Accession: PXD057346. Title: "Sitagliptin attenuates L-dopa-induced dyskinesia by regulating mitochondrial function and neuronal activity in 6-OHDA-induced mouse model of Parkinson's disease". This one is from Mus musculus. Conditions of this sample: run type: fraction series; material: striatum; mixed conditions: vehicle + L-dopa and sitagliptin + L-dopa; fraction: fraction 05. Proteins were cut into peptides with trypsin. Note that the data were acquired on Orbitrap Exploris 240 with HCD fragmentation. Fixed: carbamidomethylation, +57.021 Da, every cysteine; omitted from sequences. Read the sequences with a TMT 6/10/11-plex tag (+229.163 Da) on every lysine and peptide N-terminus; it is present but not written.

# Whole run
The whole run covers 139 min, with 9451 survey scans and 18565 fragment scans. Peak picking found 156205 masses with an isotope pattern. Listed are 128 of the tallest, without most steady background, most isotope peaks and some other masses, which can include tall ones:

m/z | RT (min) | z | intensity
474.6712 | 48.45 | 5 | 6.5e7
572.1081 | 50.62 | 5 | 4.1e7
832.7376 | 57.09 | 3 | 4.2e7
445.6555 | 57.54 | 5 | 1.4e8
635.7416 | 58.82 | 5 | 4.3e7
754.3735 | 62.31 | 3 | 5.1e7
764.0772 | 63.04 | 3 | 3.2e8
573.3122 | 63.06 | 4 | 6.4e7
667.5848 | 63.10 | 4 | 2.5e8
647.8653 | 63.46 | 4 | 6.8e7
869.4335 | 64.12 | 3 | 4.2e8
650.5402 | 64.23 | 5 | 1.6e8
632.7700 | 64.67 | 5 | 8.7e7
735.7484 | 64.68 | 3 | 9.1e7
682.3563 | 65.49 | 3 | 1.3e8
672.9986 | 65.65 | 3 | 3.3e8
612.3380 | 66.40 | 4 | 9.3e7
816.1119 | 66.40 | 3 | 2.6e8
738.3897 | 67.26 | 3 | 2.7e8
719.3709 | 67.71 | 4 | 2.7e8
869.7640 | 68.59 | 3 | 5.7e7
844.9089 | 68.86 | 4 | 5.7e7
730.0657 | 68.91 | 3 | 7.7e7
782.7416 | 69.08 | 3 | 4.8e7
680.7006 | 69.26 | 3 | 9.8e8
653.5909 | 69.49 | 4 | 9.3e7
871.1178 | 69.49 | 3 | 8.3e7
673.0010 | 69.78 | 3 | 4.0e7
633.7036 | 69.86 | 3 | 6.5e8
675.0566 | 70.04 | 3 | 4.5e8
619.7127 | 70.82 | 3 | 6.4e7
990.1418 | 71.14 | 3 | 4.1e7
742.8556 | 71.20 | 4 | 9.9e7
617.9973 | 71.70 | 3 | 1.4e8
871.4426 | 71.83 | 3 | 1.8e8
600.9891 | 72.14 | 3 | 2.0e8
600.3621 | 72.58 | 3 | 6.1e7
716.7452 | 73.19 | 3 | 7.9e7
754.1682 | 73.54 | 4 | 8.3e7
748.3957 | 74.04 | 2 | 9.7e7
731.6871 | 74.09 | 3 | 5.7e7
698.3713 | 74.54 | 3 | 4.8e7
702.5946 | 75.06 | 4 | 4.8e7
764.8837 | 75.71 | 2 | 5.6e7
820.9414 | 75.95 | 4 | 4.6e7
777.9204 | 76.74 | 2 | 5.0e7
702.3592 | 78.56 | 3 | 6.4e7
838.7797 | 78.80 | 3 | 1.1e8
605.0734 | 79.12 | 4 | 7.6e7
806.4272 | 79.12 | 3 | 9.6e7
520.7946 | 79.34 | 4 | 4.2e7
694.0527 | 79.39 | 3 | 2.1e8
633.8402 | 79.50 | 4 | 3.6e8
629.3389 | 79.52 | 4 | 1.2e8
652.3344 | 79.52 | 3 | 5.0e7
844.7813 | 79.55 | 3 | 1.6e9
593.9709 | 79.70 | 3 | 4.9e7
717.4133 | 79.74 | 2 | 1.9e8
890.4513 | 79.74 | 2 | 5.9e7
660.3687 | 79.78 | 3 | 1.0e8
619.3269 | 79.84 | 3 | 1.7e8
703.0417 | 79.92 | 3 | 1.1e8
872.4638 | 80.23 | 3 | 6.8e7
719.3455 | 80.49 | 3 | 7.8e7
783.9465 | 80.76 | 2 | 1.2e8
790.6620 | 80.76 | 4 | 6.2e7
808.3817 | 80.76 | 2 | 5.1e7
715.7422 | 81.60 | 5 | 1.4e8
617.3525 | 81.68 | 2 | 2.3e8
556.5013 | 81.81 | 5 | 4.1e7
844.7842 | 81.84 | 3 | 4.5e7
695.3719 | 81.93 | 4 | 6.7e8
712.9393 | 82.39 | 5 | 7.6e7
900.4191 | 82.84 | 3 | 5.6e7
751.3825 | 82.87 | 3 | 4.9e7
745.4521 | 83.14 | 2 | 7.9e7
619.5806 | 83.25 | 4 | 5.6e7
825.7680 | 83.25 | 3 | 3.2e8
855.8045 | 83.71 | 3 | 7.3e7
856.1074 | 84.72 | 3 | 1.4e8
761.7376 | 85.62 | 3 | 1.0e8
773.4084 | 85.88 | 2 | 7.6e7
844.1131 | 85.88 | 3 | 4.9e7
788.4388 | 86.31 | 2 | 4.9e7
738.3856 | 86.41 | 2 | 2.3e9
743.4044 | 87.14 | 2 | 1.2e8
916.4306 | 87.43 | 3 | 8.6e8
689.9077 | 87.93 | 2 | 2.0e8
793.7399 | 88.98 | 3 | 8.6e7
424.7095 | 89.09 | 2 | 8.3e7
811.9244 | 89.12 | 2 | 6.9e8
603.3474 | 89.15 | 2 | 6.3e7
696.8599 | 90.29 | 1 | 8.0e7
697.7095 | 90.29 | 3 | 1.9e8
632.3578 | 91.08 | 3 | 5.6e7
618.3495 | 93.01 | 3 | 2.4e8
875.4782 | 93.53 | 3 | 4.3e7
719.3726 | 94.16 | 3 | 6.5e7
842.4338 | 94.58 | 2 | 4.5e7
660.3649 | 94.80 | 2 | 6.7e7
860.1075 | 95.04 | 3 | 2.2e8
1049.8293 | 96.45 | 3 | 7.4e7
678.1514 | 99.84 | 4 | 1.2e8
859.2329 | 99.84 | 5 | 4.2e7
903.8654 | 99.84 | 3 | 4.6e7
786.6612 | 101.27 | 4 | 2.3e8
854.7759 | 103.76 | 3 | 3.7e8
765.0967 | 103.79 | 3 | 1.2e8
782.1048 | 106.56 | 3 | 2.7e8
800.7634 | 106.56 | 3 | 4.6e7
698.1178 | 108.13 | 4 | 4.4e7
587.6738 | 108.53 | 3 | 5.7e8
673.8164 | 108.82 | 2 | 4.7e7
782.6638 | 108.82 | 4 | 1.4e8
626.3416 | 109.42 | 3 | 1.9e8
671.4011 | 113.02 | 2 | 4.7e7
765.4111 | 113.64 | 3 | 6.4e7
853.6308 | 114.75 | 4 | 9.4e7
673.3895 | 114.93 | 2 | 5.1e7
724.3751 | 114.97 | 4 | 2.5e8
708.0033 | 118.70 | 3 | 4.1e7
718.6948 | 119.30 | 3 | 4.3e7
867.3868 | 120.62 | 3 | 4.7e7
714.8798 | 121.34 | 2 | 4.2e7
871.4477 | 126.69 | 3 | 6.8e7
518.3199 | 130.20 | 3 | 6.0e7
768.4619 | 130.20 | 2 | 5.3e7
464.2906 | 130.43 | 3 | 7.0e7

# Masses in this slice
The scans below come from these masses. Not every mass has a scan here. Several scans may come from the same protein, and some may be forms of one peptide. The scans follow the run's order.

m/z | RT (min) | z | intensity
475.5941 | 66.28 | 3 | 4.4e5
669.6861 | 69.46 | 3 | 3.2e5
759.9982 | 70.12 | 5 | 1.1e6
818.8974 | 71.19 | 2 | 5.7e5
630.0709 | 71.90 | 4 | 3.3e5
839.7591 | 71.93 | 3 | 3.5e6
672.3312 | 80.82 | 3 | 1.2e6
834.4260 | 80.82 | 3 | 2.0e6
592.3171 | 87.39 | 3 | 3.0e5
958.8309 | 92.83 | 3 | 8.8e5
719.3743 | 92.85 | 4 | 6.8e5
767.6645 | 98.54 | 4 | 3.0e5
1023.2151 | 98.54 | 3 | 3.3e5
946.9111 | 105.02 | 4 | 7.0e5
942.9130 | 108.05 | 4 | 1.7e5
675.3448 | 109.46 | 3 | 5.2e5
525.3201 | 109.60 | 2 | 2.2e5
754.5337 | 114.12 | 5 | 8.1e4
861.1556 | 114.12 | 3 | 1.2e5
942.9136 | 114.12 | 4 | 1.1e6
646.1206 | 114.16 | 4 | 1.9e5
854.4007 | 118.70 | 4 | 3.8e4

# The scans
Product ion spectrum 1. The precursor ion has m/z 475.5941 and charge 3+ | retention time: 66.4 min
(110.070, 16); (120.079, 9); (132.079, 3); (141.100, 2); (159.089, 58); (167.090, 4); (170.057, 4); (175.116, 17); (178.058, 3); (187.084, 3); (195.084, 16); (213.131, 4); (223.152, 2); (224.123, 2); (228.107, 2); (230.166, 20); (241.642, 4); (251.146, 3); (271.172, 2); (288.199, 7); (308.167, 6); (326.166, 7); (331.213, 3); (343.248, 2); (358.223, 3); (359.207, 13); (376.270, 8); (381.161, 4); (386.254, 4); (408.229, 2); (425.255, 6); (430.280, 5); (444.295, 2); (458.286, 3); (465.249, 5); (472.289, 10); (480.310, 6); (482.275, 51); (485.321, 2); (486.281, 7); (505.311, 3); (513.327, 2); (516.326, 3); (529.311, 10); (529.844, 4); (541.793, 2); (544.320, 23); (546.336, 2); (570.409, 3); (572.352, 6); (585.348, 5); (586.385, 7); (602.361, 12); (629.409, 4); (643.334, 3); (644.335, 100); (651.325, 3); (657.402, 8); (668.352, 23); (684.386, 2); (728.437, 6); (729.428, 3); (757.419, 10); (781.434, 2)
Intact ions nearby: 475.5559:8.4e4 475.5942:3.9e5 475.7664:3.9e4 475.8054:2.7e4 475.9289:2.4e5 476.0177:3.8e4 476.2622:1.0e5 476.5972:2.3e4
Fragment assignments:
mz,ion
644.335,b4
159.089,immonium W
482.275,y4
668.352,y5
230.166,whole tag
175.116,y1
110.070,immonium H
195.084,int GH
359.207,b1
757.419,b5
529.311,b3
472.289,b2
326.166,y5-NH3++
288.199,y2
308.167,int GHL
425.255,y3
465.249,y4-NH3
241.642,y4++
213.131,y3++
381.161,int WGH
167.090,int GH-CO
651.325,y5-NH3
729.428,a5
251.146,int HL
331.213,a1
408.229,y3-NH3
781.434,y6
223.152,int HL-CO
271.172,y2-NH3
444.295,a2
Possible peptides:
1. EIGDLWGHLR, probability 0.99
Apparently also in the isolation window: LSNLALVKPEK, charge 4, m/z 475.56; its peaks: y1 376.270, b2 430.280, y2 505.311, b3 544.320, y3 602.361, b4 657.402, b5 728.437

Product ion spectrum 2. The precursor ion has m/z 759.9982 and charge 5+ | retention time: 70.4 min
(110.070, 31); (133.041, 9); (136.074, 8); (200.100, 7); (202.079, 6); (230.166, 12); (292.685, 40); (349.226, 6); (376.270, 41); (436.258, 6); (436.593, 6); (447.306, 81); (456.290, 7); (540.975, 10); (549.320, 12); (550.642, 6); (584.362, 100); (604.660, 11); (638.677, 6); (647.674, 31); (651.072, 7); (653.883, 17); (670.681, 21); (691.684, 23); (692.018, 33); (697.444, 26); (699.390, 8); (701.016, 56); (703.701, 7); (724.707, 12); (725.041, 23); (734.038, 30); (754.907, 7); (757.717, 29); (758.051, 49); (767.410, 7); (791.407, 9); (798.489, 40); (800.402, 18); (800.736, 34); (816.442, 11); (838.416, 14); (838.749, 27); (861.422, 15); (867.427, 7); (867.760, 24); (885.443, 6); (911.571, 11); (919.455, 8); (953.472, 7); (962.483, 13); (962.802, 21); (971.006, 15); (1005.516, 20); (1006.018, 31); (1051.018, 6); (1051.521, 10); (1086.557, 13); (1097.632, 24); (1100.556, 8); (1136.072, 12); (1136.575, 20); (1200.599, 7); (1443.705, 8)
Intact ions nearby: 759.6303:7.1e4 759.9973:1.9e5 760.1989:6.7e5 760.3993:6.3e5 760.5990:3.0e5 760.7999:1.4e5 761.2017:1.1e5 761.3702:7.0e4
Fragment assignments:
mz,ion
584.362,y3
447.306,y2
701.016,b15+++
758.051,b17+++ M+1
376.270,y1
292.685,y3++
798.489,y5
800.736,b18+++ M+1
647.674,b14+++
110.070,immonium H
734.038,b16+++
757.717,b17+++
838.749,b19+++ M+1
697.444,y4
1097.632,y8
1136.575,b17++ M+1
800.402,b18+++
653.883,b9++
971.006,b14++
838.416,b19+++
549.320,y8++
230.166,whole tag
1136.072,b17++
911.571,y6
816.442,b12-NH3++
604.660,b13+++
1051.521,b15++ M+1
133.041,immonium C(cam)
136.074,immonium Y
699.390,y11++
919.455,b22+++
1100.556,b16++
456.290,y6++
867.427,b20+++
754.907,y12-NH3++
953.472,y23+++
200.100,int AQ
436.593,b9+++ M+1
202.079,int NS
349.226,y4++
1051.018,b15++
436.258,b9+++
Possible peptides:
1. IQPLRTPRDENVYECVAQNSVGEITIHAK, probability 0.99

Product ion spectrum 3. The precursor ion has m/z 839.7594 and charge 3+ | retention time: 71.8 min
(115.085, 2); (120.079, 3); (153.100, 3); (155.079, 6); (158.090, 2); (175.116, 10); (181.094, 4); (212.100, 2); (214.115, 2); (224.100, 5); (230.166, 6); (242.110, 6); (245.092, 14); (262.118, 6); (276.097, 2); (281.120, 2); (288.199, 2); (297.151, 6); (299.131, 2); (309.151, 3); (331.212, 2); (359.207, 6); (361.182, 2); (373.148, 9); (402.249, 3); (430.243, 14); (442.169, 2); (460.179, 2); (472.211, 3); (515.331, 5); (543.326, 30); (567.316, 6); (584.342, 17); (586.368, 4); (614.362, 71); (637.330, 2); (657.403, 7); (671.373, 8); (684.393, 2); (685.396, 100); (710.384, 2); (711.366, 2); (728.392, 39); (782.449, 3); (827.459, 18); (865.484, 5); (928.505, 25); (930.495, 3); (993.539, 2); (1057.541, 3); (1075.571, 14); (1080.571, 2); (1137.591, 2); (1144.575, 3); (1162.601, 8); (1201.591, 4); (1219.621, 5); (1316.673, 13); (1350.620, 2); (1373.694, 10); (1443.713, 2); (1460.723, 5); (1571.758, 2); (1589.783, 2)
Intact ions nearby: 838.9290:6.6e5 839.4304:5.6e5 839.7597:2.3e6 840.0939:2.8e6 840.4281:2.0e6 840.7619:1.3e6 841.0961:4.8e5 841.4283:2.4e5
Fragment assignments:
mz,ion
685.396,b5
614.362,b4
728.392,y7
543.326,b3
928.505,y9
827.459,y8
584.342,y5
430.243,b2
245.092,int PM[Oxidation]
1075.571,y10
1316.673,y13
175.116,y1
1373.694,y14
373.148,int PM[Oxidation]Q
671.373,y6
1162.601,y11
657.403,a5
359.207,b1
155.079,int GP
567.316,y5-NH3
242.110,int SGP
230.166,whole tag
297.151,int PAQ
865.484,b7-CH4SO
224.100,int SGP-H2O
1219.621,y12
1460.723,y15
515.331,a3
586.368,a4
1201.591,b10
1057.541,b8
1144.575,b9
120.079,immonium F
782.449,b6
402.249,a2
711.366,y7-NH3
288.199,y2
212.100,int GPG
1137.591,b10-CH4SO
460.179,int PM[Oxidation]QS
993.539,b8-CH4SO
158.090,y1-NH3
299.131,int SGPG
276.097,int M[Oxidation]Q
710.384,y7-H2O
1080.571,b9-CH4SO
1571.758,b14-H2O
331.212,a1
Possible peptides:
1. EALAAPM[Oxidation]QSGPGSFTVGSPAQLR, probability 0.99

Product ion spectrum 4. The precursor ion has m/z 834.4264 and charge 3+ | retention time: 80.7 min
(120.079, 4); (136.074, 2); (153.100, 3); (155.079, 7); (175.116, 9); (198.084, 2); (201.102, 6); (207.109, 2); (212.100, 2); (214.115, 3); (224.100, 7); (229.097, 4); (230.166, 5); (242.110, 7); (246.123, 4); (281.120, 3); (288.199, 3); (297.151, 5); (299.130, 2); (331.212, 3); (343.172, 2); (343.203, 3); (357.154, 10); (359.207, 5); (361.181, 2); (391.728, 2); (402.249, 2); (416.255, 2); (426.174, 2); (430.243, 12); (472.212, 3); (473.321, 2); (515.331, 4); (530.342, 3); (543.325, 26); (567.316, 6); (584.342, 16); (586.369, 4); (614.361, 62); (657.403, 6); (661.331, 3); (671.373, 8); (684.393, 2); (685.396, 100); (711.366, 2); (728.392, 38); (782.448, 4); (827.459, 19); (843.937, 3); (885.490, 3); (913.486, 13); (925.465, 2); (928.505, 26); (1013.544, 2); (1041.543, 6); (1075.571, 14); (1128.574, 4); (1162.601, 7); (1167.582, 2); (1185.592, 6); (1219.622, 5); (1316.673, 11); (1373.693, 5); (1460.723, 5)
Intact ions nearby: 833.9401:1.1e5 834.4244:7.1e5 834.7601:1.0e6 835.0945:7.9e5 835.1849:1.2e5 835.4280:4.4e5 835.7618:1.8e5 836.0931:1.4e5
Against scan 3, the neutral mass is about 16.00 Da lighter. Recurring here: that scan's y8, y9, y10, y11, y12, y13, y14 and y15. Shifted by that mass: scan 3's b8 to 1041.543, b9 to 1128.574, b10 to 1185.592.
Fragment assignments:
mz,ion
685.396,b5
614.361,b4
728.392,y7
543.325,b3
928.505,y9
827.459,y8
584.342,y5
1075.571,y10
913.486,b7
430.243,b2
1316.673,y13
357.154,int PMQ
175.116,y1
671.373,y6
224.100,int SGP-H2O
155.079,int GP
1162.601,y11
242.110,int SGP
657.403,a5
1041.543,b8
567.316,y5-NH3
201.102,int PM-CO
1185.592,b10
1460.723,y15
359.207,b1
297.151,int PAQ
230.166,whole tag
1373.693,y14
1219.622,y12
229.097,int PM
515.331,a3
586.369,a4
1128.574,b9
120.079,immonium F
782.448,b6
885.490,a7
331.212,a1
288.199,y2
711.366,y7-NH3
1013.544,a8
299.130,int SGPG
402.249,a2
416.255,y3
1167.582,b10-H2O
212.100,int GPG
Possible peptides:
1. EALAAPMQSGPGSFTVGSPAQLR, probability 0.99

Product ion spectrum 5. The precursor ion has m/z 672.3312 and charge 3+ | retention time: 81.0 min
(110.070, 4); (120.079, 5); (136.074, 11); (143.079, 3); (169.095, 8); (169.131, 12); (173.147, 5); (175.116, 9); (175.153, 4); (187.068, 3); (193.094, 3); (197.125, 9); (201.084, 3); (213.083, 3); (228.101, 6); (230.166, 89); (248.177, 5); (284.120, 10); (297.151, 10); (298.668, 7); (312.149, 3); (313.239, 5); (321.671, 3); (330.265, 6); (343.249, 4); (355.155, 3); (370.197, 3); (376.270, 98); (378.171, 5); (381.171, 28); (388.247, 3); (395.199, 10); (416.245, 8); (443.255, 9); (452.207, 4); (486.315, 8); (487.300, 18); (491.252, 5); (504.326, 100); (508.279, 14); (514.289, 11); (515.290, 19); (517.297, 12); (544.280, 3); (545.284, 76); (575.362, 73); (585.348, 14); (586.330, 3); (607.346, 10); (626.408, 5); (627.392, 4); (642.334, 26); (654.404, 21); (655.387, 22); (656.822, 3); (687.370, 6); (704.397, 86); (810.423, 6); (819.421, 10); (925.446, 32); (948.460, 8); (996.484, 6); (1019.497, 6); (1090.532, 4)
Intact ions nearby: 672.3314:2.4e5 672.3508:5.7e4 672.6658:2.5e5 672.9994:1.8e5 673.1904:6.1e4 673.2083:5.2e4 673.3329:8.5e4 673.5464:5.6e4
Fragment assignments:
mz,ion
230.166,whole tag
704.397,y6
545.284,b2
925.446,b6
381.171,int PPAD
642.334,b3
508.279,y4
136.074,immonium Y
395.199,y3
607.346,y5
819.421,y7
284.120,int PAD
175.116,y1
416.245,b1
948.460,y8
1019.497,y9
810.423,b5
687.370,y6-NH3
996.484,b7
378.171,y3-NH3
491.252,y4-NH3
1090.532,y10
452.207,int PPADA
355.155,int PADA
312.149,int DPV
388.247,a1
Possible peptides:
1. WEPPADAAEDPVLGYR, probability 0.99

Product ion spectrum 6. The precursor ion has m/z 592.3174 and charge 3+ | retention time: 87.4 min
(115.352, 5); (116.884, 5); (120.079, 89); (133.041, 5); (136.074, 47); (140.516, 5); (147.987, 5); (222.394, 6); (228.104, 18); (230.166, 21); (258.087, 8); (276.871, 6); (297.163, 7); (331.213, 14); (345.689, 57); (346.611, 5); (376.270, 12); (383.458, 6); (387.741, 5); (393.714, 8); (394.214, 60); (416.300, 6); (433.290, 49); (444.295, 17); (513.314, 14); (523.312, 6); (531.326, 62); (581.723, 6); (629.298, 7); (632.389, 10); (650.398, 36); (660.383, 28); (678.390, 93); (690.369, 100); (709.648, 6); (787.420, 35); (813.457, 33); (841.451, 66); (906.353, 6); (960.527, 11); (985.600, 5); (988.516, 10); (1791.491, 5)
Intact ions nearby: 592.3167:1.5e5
Fragment assignments:
mz,ion
690.369,y4
678.390,b4
120.079,immonium F
841.451,b5
531.326,b3
394.214,y5++
345.689,y4++
433.290,y2
136.074,immonium Y
650.398,a4
787.420,y5
813.457,a5
660.383,b4-H2O
230.166,whole tag
444.295,b2
331.213,b1
513.314,b3-H2O
376.270,y1
960.527,a6
988.516,b6
258.087,int PC
297.163,y3++
416.300,a2
133.041,immonium C(cam)
Possible peptides:
1. TLSFYFPPCGK, probability 0.99

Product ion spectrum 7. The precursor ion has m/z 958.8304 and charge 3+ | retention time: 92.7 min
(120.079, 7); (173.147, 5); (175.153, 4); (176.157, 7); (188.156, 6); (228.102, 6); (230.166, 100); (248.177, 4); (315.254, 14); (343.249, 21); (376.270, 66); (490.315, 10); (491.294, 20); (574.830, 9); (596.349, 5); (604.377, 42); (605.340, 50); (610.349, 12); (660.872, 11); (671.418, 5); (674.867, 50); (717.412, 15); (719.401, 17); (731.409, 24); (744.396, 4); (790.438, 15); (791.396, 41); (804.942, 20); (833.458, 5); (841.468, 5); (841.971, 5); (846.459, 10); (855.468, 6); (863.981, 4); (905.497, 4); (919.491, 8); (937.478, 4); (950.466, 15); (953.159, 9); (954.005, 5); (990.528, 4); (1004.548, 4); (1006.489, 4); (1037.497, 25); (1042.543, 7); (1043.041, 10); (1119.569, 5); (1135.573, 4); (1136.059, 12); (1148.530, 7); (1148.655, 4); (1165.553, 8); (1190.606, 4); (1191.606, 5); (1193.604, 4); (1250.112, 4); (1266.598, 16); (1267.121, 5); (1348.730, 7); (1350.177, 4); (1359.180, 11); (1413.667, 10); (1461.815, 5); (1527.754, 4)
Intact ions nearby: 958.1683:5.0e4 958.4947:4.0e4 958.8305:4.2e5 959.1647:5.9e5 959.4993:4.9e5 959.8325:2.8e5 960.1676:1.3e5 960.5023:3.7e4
Fragment assignments:
mz,ion
230.166,whole tag
376.270,y1
674.867,b8++
605.340,b3
604.377,y3
791.396,b5
1037.497,y7
731.409,b9++
343.249,b1
491.294,y2
804.942,b10++
719.401,y4
1266.598,y9
790.438,y5
950.466,y6
315.254,a1
1136.059,b16++
610.349,b7++
490.315,b2
1413.667,y10
1043.041,y14++ M+1
846.459,b11-H2O++
574.830,b6++
953.159,precursor-NH3+++
919.491,b12++
1165.553,y8
1348.730,b8
120.079,immonium F
1042.543,y14++
1148.530,y8-NH3
855.468,b11++
671.418,int KAEL
1461.815,b9
954.005,b13-H2O++
1148.655,b6
1135.573,y16++
1250.112,b18++
Possible peptides:
1. LFDAN[Deamidated]KAELFTQSCADLDK, probability 0.99

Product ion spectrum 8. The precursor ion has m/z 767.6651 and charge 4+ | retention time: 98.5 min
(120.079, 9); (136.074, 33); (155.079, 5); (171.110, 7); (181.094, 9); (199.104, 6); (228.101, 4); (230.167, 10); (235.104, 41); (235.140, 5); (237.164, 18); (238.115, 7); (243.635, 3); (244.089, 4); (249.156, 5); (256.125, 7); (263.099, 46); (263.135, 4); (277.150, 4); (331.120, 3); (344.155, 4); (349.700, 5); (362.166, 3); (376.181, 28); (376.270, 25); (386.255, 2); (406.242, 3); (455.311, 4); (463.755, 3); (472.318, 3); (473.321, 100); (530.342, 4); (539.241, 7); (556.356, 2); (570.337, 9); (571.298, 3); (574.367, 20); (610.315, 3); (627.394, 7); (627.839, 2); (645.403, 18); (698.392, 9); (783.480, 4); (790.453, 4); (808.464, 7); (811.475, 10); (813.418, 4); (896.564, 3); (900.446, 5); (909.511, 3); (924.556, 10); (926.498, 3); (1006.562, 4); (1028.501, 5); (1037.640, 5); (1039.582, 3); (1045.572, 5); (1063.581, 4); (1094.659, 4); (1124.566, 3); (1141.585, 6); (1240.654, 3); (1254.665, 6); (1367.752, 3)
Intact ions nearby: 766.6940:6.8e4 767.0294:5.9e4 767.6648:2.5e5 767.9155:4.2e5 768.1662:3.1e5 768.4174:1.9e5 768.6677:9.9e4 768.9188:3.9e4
Fragment assignments:
mz,ion
473.321,y2
376.270,y1
237.164,y2++
1141.585,b8
1254.665,b9
1028.501,b7
1124.566,b8-NH3
571.298,b8++
627.839,b9++
Possible peptides:
1. RPGEDDELLVKLDHEGVM[Oxidation]SPK, probability 0.90

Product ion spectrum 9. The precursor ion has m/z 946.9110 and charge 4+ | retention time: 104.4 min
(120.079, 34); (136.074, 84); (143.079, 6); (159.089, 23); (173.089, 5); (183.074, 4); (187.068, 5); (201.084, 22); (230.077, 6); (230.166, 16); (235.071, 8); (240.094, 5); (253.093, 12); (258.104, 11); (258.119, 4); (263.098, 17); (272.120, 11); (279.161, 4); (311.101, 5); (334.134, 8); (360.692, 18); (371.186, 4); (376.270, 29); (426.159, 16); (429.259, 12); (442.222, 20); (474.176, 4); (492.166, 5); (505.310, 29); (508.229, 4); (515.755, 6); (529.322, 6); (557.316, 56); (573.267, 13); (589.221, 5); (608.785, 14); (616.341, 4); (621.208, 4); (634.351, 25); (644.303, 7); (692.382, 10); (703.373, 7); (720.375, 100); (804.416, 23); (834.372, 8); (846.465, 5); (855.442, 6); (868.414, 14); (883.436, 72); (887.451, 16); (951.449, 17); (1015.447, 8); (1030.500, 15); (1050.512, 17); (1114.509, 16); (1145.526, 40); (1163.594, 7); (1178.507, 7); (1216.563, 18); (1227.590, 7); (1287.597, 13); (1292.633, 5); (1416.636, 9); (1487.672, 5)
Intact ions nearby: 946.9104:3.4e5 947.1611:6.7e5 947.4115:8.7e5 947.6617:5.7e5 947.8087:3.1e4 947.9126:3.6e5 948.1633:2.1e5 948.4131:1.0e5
Fragment assignments:
mz,ion
720.375,b4
136.074,immonium Y
883.436,b5
557.316,b3
1145.526,b7
120.079,immonium F
505.310,y2
376.270,y1
634.351,y3
159.089,immonium W
201.084,int AE
1216.563,b8
263.098,int FD
426.159,int YFD
230.166,whole tag
1030.500,b6
1287.597,b9
429.259,b2
258.104,int EQ
272.120,int AAE
692.382,a4
1416.636,b10
334.134,int FDA
235.071,int M[Oxidation]S
1015.447,y6
1178.507,y7
703.373,y4-H2O
855.442,a5
529.322,a3
143.079,int AA
589.221,int YYFD
173.089,int AE-CO
1487.672,b11
187.068,int DA
240.094,int EQ-H2O
492.166,int M[Oxidation]SEQ
258.119,int AW
616.341,y3-H2O
371.186,int QEL
474.176,int SEQE
183.074,int AE-H2O
508.229,y6++
Possible peptides:
1. AQQYYFDAAEAEAWM[Oxidation]SEQELYMM[Dioxidation]SEEK, probability 0.45
2. AQQYYFDAAEAEAWM[Oxidation]SEQELYM[Dioxidation]MSEEK, probability 0.35
3. AQQYYFDAAEAEAW[Oxidation]MSEQELYM[Dioxidation]MSEEK, probability 0.10

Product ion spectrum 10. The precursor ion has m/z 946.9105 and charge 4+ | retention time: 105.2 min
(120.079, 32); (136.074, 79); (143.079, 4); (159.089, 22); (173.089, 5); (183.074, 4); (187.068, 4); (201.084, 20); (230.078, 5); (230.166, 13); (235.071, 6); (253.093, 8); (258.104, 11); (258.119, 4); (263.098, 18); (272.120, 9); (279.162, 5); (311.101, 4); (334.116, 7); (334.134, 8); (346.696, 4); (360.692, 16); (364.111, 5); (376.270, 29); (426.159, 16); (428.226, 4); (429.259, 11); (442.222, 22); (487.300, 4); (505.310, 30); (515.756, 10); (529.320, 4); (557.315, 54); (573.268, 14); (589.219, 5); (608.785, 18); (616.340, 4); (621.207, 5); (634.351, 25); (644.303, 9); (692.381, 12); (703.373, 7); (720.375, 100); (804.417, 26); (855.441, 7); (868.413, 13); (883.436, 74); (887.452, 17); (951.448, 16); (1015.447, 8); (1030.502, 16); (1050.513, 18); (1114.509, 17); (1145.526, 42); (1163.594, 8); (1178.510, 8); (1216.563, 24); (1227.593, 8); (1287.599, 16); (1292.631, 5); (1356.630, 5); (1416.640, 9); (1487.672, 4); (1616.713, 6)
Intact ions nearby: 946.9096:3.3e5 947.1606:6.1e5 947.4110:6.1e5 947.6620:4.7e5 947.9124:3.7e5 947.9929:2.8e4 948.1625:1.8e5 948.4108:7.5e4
Fragment assignments:
mz,ion
720.375,b4
136.074,immonium Y
883.436,b5
557.315,b3
1145.526,b7
120.079,immonium F
505.310,y2
376.270,y1
634.351,y3
1216.563,b8
159.089,immonium W
201.084,int AE
263.098,int FD
1030.502,b6
1287.599,b9
426.159,int YFD
230.166,whole tag
692.381,a4
258.104,int EQ
429.259,b2
272.120,int AAE
1416.640,b10
1178.510,y7
334.134,int FDA
1015.447,y6
334.116,int WM[Oxidation]
703.373,y4-H2O
855.441,a5
235.071,int M[Oxidation]S
1616.713,b12
364.111,int M[Oxidation]SE
173.089,int AE-CO
589.219,int YYFD
143.079,int AA
1487.672,b11
183.074,int AE-H2O
187.068,int DA
616.340,y3-H2O
258.119,int AW
487.300,y2-H2O
529.320,a3
Possible peptides:
1. AQQYYFDAAEAEAWM[Oxidation]SEQELYM[Dioxidation]MSEEK, probability 0.45
2. AQQYYFDAAEAEAWM[Oxidation]SEQELYMM[Dioxidation]SEEK, probability 0.30
3. AQQYYFDAAEAEAW[Oxidation]MSEQELYM[Dioxidation]MSEEK, probability 0.10

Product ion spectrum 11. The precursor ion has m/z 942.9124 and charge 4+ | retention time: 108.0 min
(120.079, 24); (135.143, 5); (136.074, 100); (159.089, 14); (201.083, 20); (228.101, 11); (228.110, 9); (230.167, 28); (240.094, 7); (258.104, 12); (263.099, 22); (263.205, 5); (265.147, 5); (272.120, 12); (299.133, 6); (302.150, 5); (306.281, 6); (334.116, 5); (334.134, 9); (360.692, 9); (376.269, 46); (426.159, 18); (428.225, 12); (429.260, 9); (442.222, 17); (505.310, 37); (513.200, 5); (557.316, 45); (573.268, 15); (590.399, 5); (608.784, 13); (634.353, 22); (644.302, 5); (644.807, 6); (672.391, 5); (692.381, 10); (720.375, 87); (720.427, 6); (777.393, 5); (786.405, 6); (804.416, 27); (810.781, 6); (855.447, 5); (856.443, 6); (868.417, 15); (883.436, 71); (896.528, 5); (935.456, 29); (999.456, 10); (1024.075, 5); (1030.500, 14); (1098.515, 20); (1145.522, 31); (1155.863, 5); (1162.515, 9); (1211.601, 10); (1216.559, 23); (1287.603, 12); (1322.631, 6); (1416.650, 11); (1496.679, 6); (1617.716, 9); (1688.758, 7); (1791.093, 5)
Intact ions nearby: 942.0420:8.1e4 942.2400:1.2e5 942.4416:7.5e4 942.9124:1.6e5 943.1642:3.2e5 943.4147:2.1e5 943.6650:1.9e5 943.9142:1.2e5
Fragment assignments:
mz,ion
136.074,immonium Y
720.375,b4
883.436,b5
376.269,y1
557.316,b3
505.310,y2
1145.522,b7
935.456,y6-CH4SO
230.167,whole tag
804.416,y5-CH4SO
120.079,immonium F
1216.559,b8
634.353,y3
263.099,int FD
201.083,int AE
1098.515,y7-CH4SO
426.159,int YFD
868.417,y5
1030.500,b6
159.089,immonium W
258.104,int EQ
1287.603,b9
272.120,int AAE
1416.650,b10
1211.601,y8-CH4SO
999.456,y6
692.381,a4
429.260,b2
1162.515,y7
334.134,int FDA
240.094,int EQ-H2O
334.116,int WM[Oxidation]
855.447,a5
Possible peptides:
1. AQQYYFDAAEAEAWM[Oxidation]SEQELYMM[Oxidation]SEEK, probability 0.95

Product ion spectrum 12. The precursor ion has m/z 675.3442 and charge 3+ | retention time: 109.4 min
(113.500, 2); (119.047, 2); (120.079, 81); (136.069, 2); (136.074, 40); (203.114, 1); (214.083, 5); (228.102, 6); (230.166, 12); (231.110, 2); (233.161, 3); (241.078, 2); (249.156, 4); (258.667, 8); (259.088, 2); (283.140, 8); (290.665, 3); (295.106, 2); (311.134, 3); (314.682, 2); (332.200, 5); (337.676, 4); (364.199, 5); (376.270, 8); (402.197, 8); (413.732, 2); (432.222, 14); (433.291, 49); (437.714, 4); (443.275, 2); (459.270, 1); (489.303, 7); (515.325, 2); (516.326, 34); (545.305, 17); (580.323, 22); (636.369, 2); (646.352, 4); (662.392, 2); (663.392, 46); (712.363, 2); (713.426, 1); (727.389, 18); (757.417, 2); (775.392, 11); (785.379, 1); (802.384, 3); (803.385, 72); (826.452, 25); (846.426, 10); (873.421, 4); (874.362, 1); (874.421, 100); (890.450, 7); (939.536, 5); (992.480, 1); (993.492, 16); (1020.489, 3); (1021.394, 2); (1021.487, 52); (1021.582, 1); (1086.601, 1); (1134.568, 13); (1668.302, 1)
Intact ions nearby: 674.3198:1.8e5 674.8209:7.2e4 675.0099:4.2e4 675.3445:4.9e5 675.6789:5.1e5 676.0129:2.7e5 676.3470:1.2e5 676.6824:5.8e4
Fragment assignments:
mz,ion
874.421,b6
120.079,immonium F
803.385,b5
1021.487,b7
433.291,y2
663.392,y4-CH4SO
136.074,immonium Y
516.326,y3-CH4SO
826.452,y5-CH4SO
580.323,y3
727.389,y4
545.305,b3
993.492,a7
432.222,b2
1134.568,b8
230.166,whole tag
775.392,a5
846.426,a6
376.270,y1
258.667,y3-CH4SO++
283.140,int YF-CO
890.450,y5
364.199,y4++
939.536,y6-CH4SO
332.200,y4-CH4SO++
873.421,y5-NH3
311.134,int YF
290.665,y3++
241.078,int EE-H2O
259.088,int EE
295.106,int FM[Oxidation]
785.379,b5-H2O
1086.601,y7-CH4SO
Possible peptides:
1. SDLEEAFLYFM[Oxidation]GK, probability 0.99

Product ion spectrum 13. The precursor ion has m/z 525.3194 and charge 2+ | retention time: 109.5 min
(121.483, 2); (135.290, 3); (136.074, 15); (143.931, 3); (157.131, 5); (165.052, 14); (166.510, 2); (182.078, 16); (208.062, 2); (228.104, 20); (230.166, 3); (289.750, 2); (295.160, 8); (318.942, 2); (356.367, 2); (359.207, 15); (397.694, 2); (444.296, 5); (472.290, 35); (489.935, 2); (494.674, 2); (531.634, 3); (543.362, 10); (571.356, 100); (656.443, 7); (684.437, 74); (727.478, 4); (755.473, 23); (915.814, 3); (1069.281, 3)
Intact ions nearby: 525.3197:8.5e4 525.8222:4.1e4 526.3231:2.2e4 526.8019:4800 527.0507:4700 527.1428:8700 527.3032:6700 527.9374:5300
Fragment assignments: no ion series assigned
Possible peptides: none found

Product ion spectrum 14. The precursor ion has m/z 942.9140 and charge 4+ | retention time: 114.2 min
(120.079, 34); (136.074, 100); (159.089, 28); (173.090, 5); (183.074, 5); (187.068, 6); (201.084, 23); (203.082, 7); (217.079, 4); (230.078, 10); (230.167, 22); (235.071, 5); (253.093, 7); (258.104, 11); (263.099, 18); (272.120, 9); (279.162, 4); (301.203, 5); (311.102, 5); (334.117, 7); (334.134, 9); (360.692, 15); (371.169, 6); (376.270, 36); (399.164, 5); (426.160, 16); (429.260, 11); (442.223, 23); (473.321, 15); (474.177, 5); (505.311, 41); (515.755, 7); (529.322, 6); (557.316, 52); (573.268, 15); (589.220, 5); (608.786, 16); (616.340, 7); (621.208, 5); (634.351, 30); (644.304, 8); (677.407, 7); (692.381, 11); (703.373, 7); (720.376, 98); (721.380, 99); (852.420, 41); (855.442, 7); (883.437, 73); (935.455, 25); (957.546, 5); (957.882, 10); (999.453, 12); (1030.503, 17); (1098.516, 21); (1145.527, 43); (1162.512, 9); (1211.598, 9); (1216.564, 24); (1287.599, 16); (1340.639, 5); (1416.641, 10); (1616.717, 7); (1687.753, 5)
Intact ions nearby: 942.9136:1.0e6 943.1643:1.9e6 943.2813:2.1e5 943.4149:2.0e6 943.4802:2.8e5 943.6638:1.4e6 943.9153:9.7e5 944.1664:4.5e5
The same precursor as scan 11, but 6 min later. A modification may sit on another residue here, which would move the fragments between the two sites. The peaks in common include scan 11's b8, b9, b10, y1, y2, y3, y6 and y7.
Fragment assignments:
mz,ion
136.074,immonium Y
721.380,y4
720.376,b4
883.437,b5
557.316,b3
1145.527,b7
852.420,y5
505.311,y2
376.270,y1
120.079,immonium F
634.351,y3
159.089,immonium W
935.455,y6-CH4SO
1216.564,b8
201.084,int AE
230.167,whole tag
1098.516,y7-CH4SO
263.099,int FD
1030.503,b6
426.160,int YFD
1287.599,b9
999.453,y6
429.260,b2
258.104,int EQ
692.381,a4
1416.641,b10
1162.512,y7
1211.598,y8-CH4SO
272.120,int AAE
334.134,int FDA
703.373,y4-H2O
616.340,y3-H2O
855.442,a5
1616.717,b12
334.117,int WM[Oxidation]
187.068,int DA
529.322,a3
183.074,int AE-H2O
301.203,b1
474.177,int SEQE
1340.639,y9-CH4SO
311.102,int YM[Oxidation]
1687.753,b13
589.220,int YYFD
235.071,int M[Oxidation]S
173.090,int AE-CO
217.079,int SE
Possible peptides:
1. AQQYYFDAAEAEAWM[Oxidation]SEQELYM[Oxidation]MSEEK, probability 0.98

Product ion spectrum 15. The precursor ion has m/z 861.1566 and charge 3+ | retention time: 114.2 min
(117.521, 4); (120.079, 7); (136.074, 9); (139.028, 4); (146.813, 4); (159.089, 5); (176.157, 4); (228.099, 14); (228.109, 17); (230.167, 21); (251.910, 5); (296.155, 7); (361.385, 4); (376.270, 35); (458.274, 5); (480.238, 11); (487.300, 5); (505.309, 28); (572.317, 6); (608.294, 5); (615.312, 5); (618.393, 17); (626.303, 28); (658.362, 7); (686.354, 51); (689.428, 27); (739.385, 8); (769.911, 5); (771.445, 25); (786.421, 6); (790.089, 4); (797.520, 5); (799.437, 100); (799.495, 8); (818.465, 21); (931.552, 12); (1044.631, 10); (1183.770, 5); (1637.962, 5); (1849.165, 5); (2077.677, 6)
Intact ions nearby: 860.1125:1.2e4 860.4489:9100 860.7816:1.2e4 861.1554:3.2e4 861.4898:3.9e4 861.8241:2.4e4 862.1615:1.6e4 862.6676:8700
Fragment assignments:
mz,ion
799.437,b5
686.354,b4
376.270,y1
626.303,int PPTTTQ
505.309,y2
689.428,y4
771.445,a5
230.167,whole tag
818.465,y5
618.393,y3
931.552,y6
1044.631,y7
296.155,int PPT
658.362,a4
572.317,b3
458.274,b2
487.300,y2-H2O
Possible peptides:
1. EVNNIPPTTTQILLEALEK, probability 0.99

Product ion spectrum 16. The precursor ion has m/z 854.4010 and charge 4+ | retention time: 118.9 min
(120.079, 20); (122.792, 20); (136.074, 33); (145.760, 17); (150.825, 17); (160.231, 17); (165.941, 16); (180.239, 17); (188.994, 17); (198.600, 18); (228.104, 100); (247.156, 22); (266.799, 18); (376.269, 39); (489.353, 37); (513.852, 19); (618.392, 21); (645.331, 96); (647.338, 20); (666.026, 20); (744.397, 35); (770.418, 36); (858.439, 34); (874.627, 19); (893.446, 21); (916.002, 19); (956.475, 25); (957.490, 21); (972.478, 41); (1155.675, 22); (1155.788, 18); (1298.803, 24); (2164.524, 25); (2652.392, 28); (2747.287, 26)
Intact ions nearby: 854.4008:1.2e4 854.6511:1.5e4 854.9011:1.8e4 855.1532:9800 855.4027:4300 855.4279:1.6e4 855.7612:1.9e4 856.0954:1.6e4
Fragment assignments:
mz,ion
645.331,b5
972.478,b8
376.269,y1
489.353,y2
744.397,b6
858.439,b7
136.074,immonium Y
893.446,y5
618.392,y3
120.079,immonium F
Possible peptides:
1. AAGTDVNNIFQLTVEM[Oxidation]FDYM[Oxidation]DCELK, probability 0.90

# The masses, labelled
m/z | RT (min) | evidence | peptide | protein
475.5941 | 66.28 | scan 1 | EIGDLWGHLR | Hip1r
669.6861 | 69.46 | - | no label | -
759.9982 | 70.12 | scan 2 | IQPLRTPRDENVYECVAQNSVGEITIHAK | Ptprs
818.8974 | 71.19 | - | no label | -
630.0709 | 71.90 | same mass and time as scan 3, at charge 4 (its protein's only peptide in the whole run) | EALAAPM[Oxidation]QSGPGSFTVGSPAQLR | Wnk2 (rests on one peptide)
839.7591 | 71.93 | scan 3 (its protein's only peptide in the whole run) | EALAAPM[Oxidation]QSGPGSFTVGSPAQLR | Wnk2 (rests on one peptide)
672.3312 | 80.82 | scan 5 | WEPPADAAEDPVLGYR | Ptprs
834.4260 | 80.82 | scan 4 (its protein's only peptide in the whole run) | EALAAPMQSGPGSFTVGSPAQLR | Wnk2 (rests on one peptide)
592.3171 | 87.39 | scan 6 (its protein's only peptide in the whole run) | TLSFYFPPCGK | Abcf2 (rests on one peptide)
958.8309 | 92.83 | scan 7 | LFDAN[Deamidated]KAELFTQSCADLDK | Sptbn1
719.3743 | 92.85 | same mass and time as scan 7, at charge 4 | LFDAN[Deamidated]KAELFTQSCADLDK | Sptbn1
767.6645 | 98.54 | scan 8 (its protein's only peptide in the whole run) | RPGEDDELLVKLDHEGVM[Oxidation]SPK | Tnrc18 (rests on one peptide)
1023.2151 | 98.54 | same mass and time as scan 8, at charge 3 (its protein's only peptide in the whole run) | RPGEDDELLVKLDHEGVM[Oxidation]SPK | Tnrc18 (rests on one peptide)
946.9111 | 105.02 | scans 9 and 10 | AQQYYFDAAEAEAWM[Oxidation]SEQELYM[Dioxidation]MSEEK (site uncertain) | Sptbn1
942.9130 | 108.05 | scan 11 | AQQYYFDAAEAEAWM[Oxidation]SEQELYMM[Oxidation]SEEK | Sptbn1
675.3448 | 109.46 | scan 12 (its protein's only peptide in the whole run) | SDLEEAFLYFM[Oxidation]GK | Adpgk (rests on one peptide)
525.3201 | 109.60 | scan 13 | no label | -
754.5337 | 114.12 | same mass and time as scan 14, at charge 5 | AQQYYFDAAEAEAWM[Oxidation]SEQELYM[Oxidation]MSEEK | Sptbn1
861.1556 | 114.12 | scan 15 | EVNNIPPTTTQILLEALEK | Ptprs
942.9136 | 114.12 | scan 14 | AQQYYFDAAEAEAWM[Oxidation]SEQELYM[Oxidation]MSEEK | Sptbn1
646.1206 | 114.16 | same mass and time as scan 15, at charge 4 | EVNNIPPTTTQILLEALEK | Ptprs
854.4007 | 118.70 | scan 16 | AAGTDVNNIFQLTVEM[Oxidation]FDYM[Oxidation]DCELK | Hip1r

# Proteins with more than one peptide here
- Scans 1 and 16: 2 peptides of Huntingtin-interacting protein 1-related protein (Hip1r, Q9JKY5). These scans cover residues 114-123 and 164-188 of its 1068 residues.
- Scans 2, 5 and 15: 3 peptides of Receptor-type tyrosine-protein phosphatase S (Ptprs, B0V2N1). These scans cover residues 93-121, 657-675 and 830-845 of its 1907 residues.
- Scans 7, 9, 10, 11 and 14: 2 peptides of Spectrin beta chain, non-erythrocytic 1 (Sptbn1, Q62261). These scans cover residues 1376-1394 and 1594-1620 of its 2363 residues.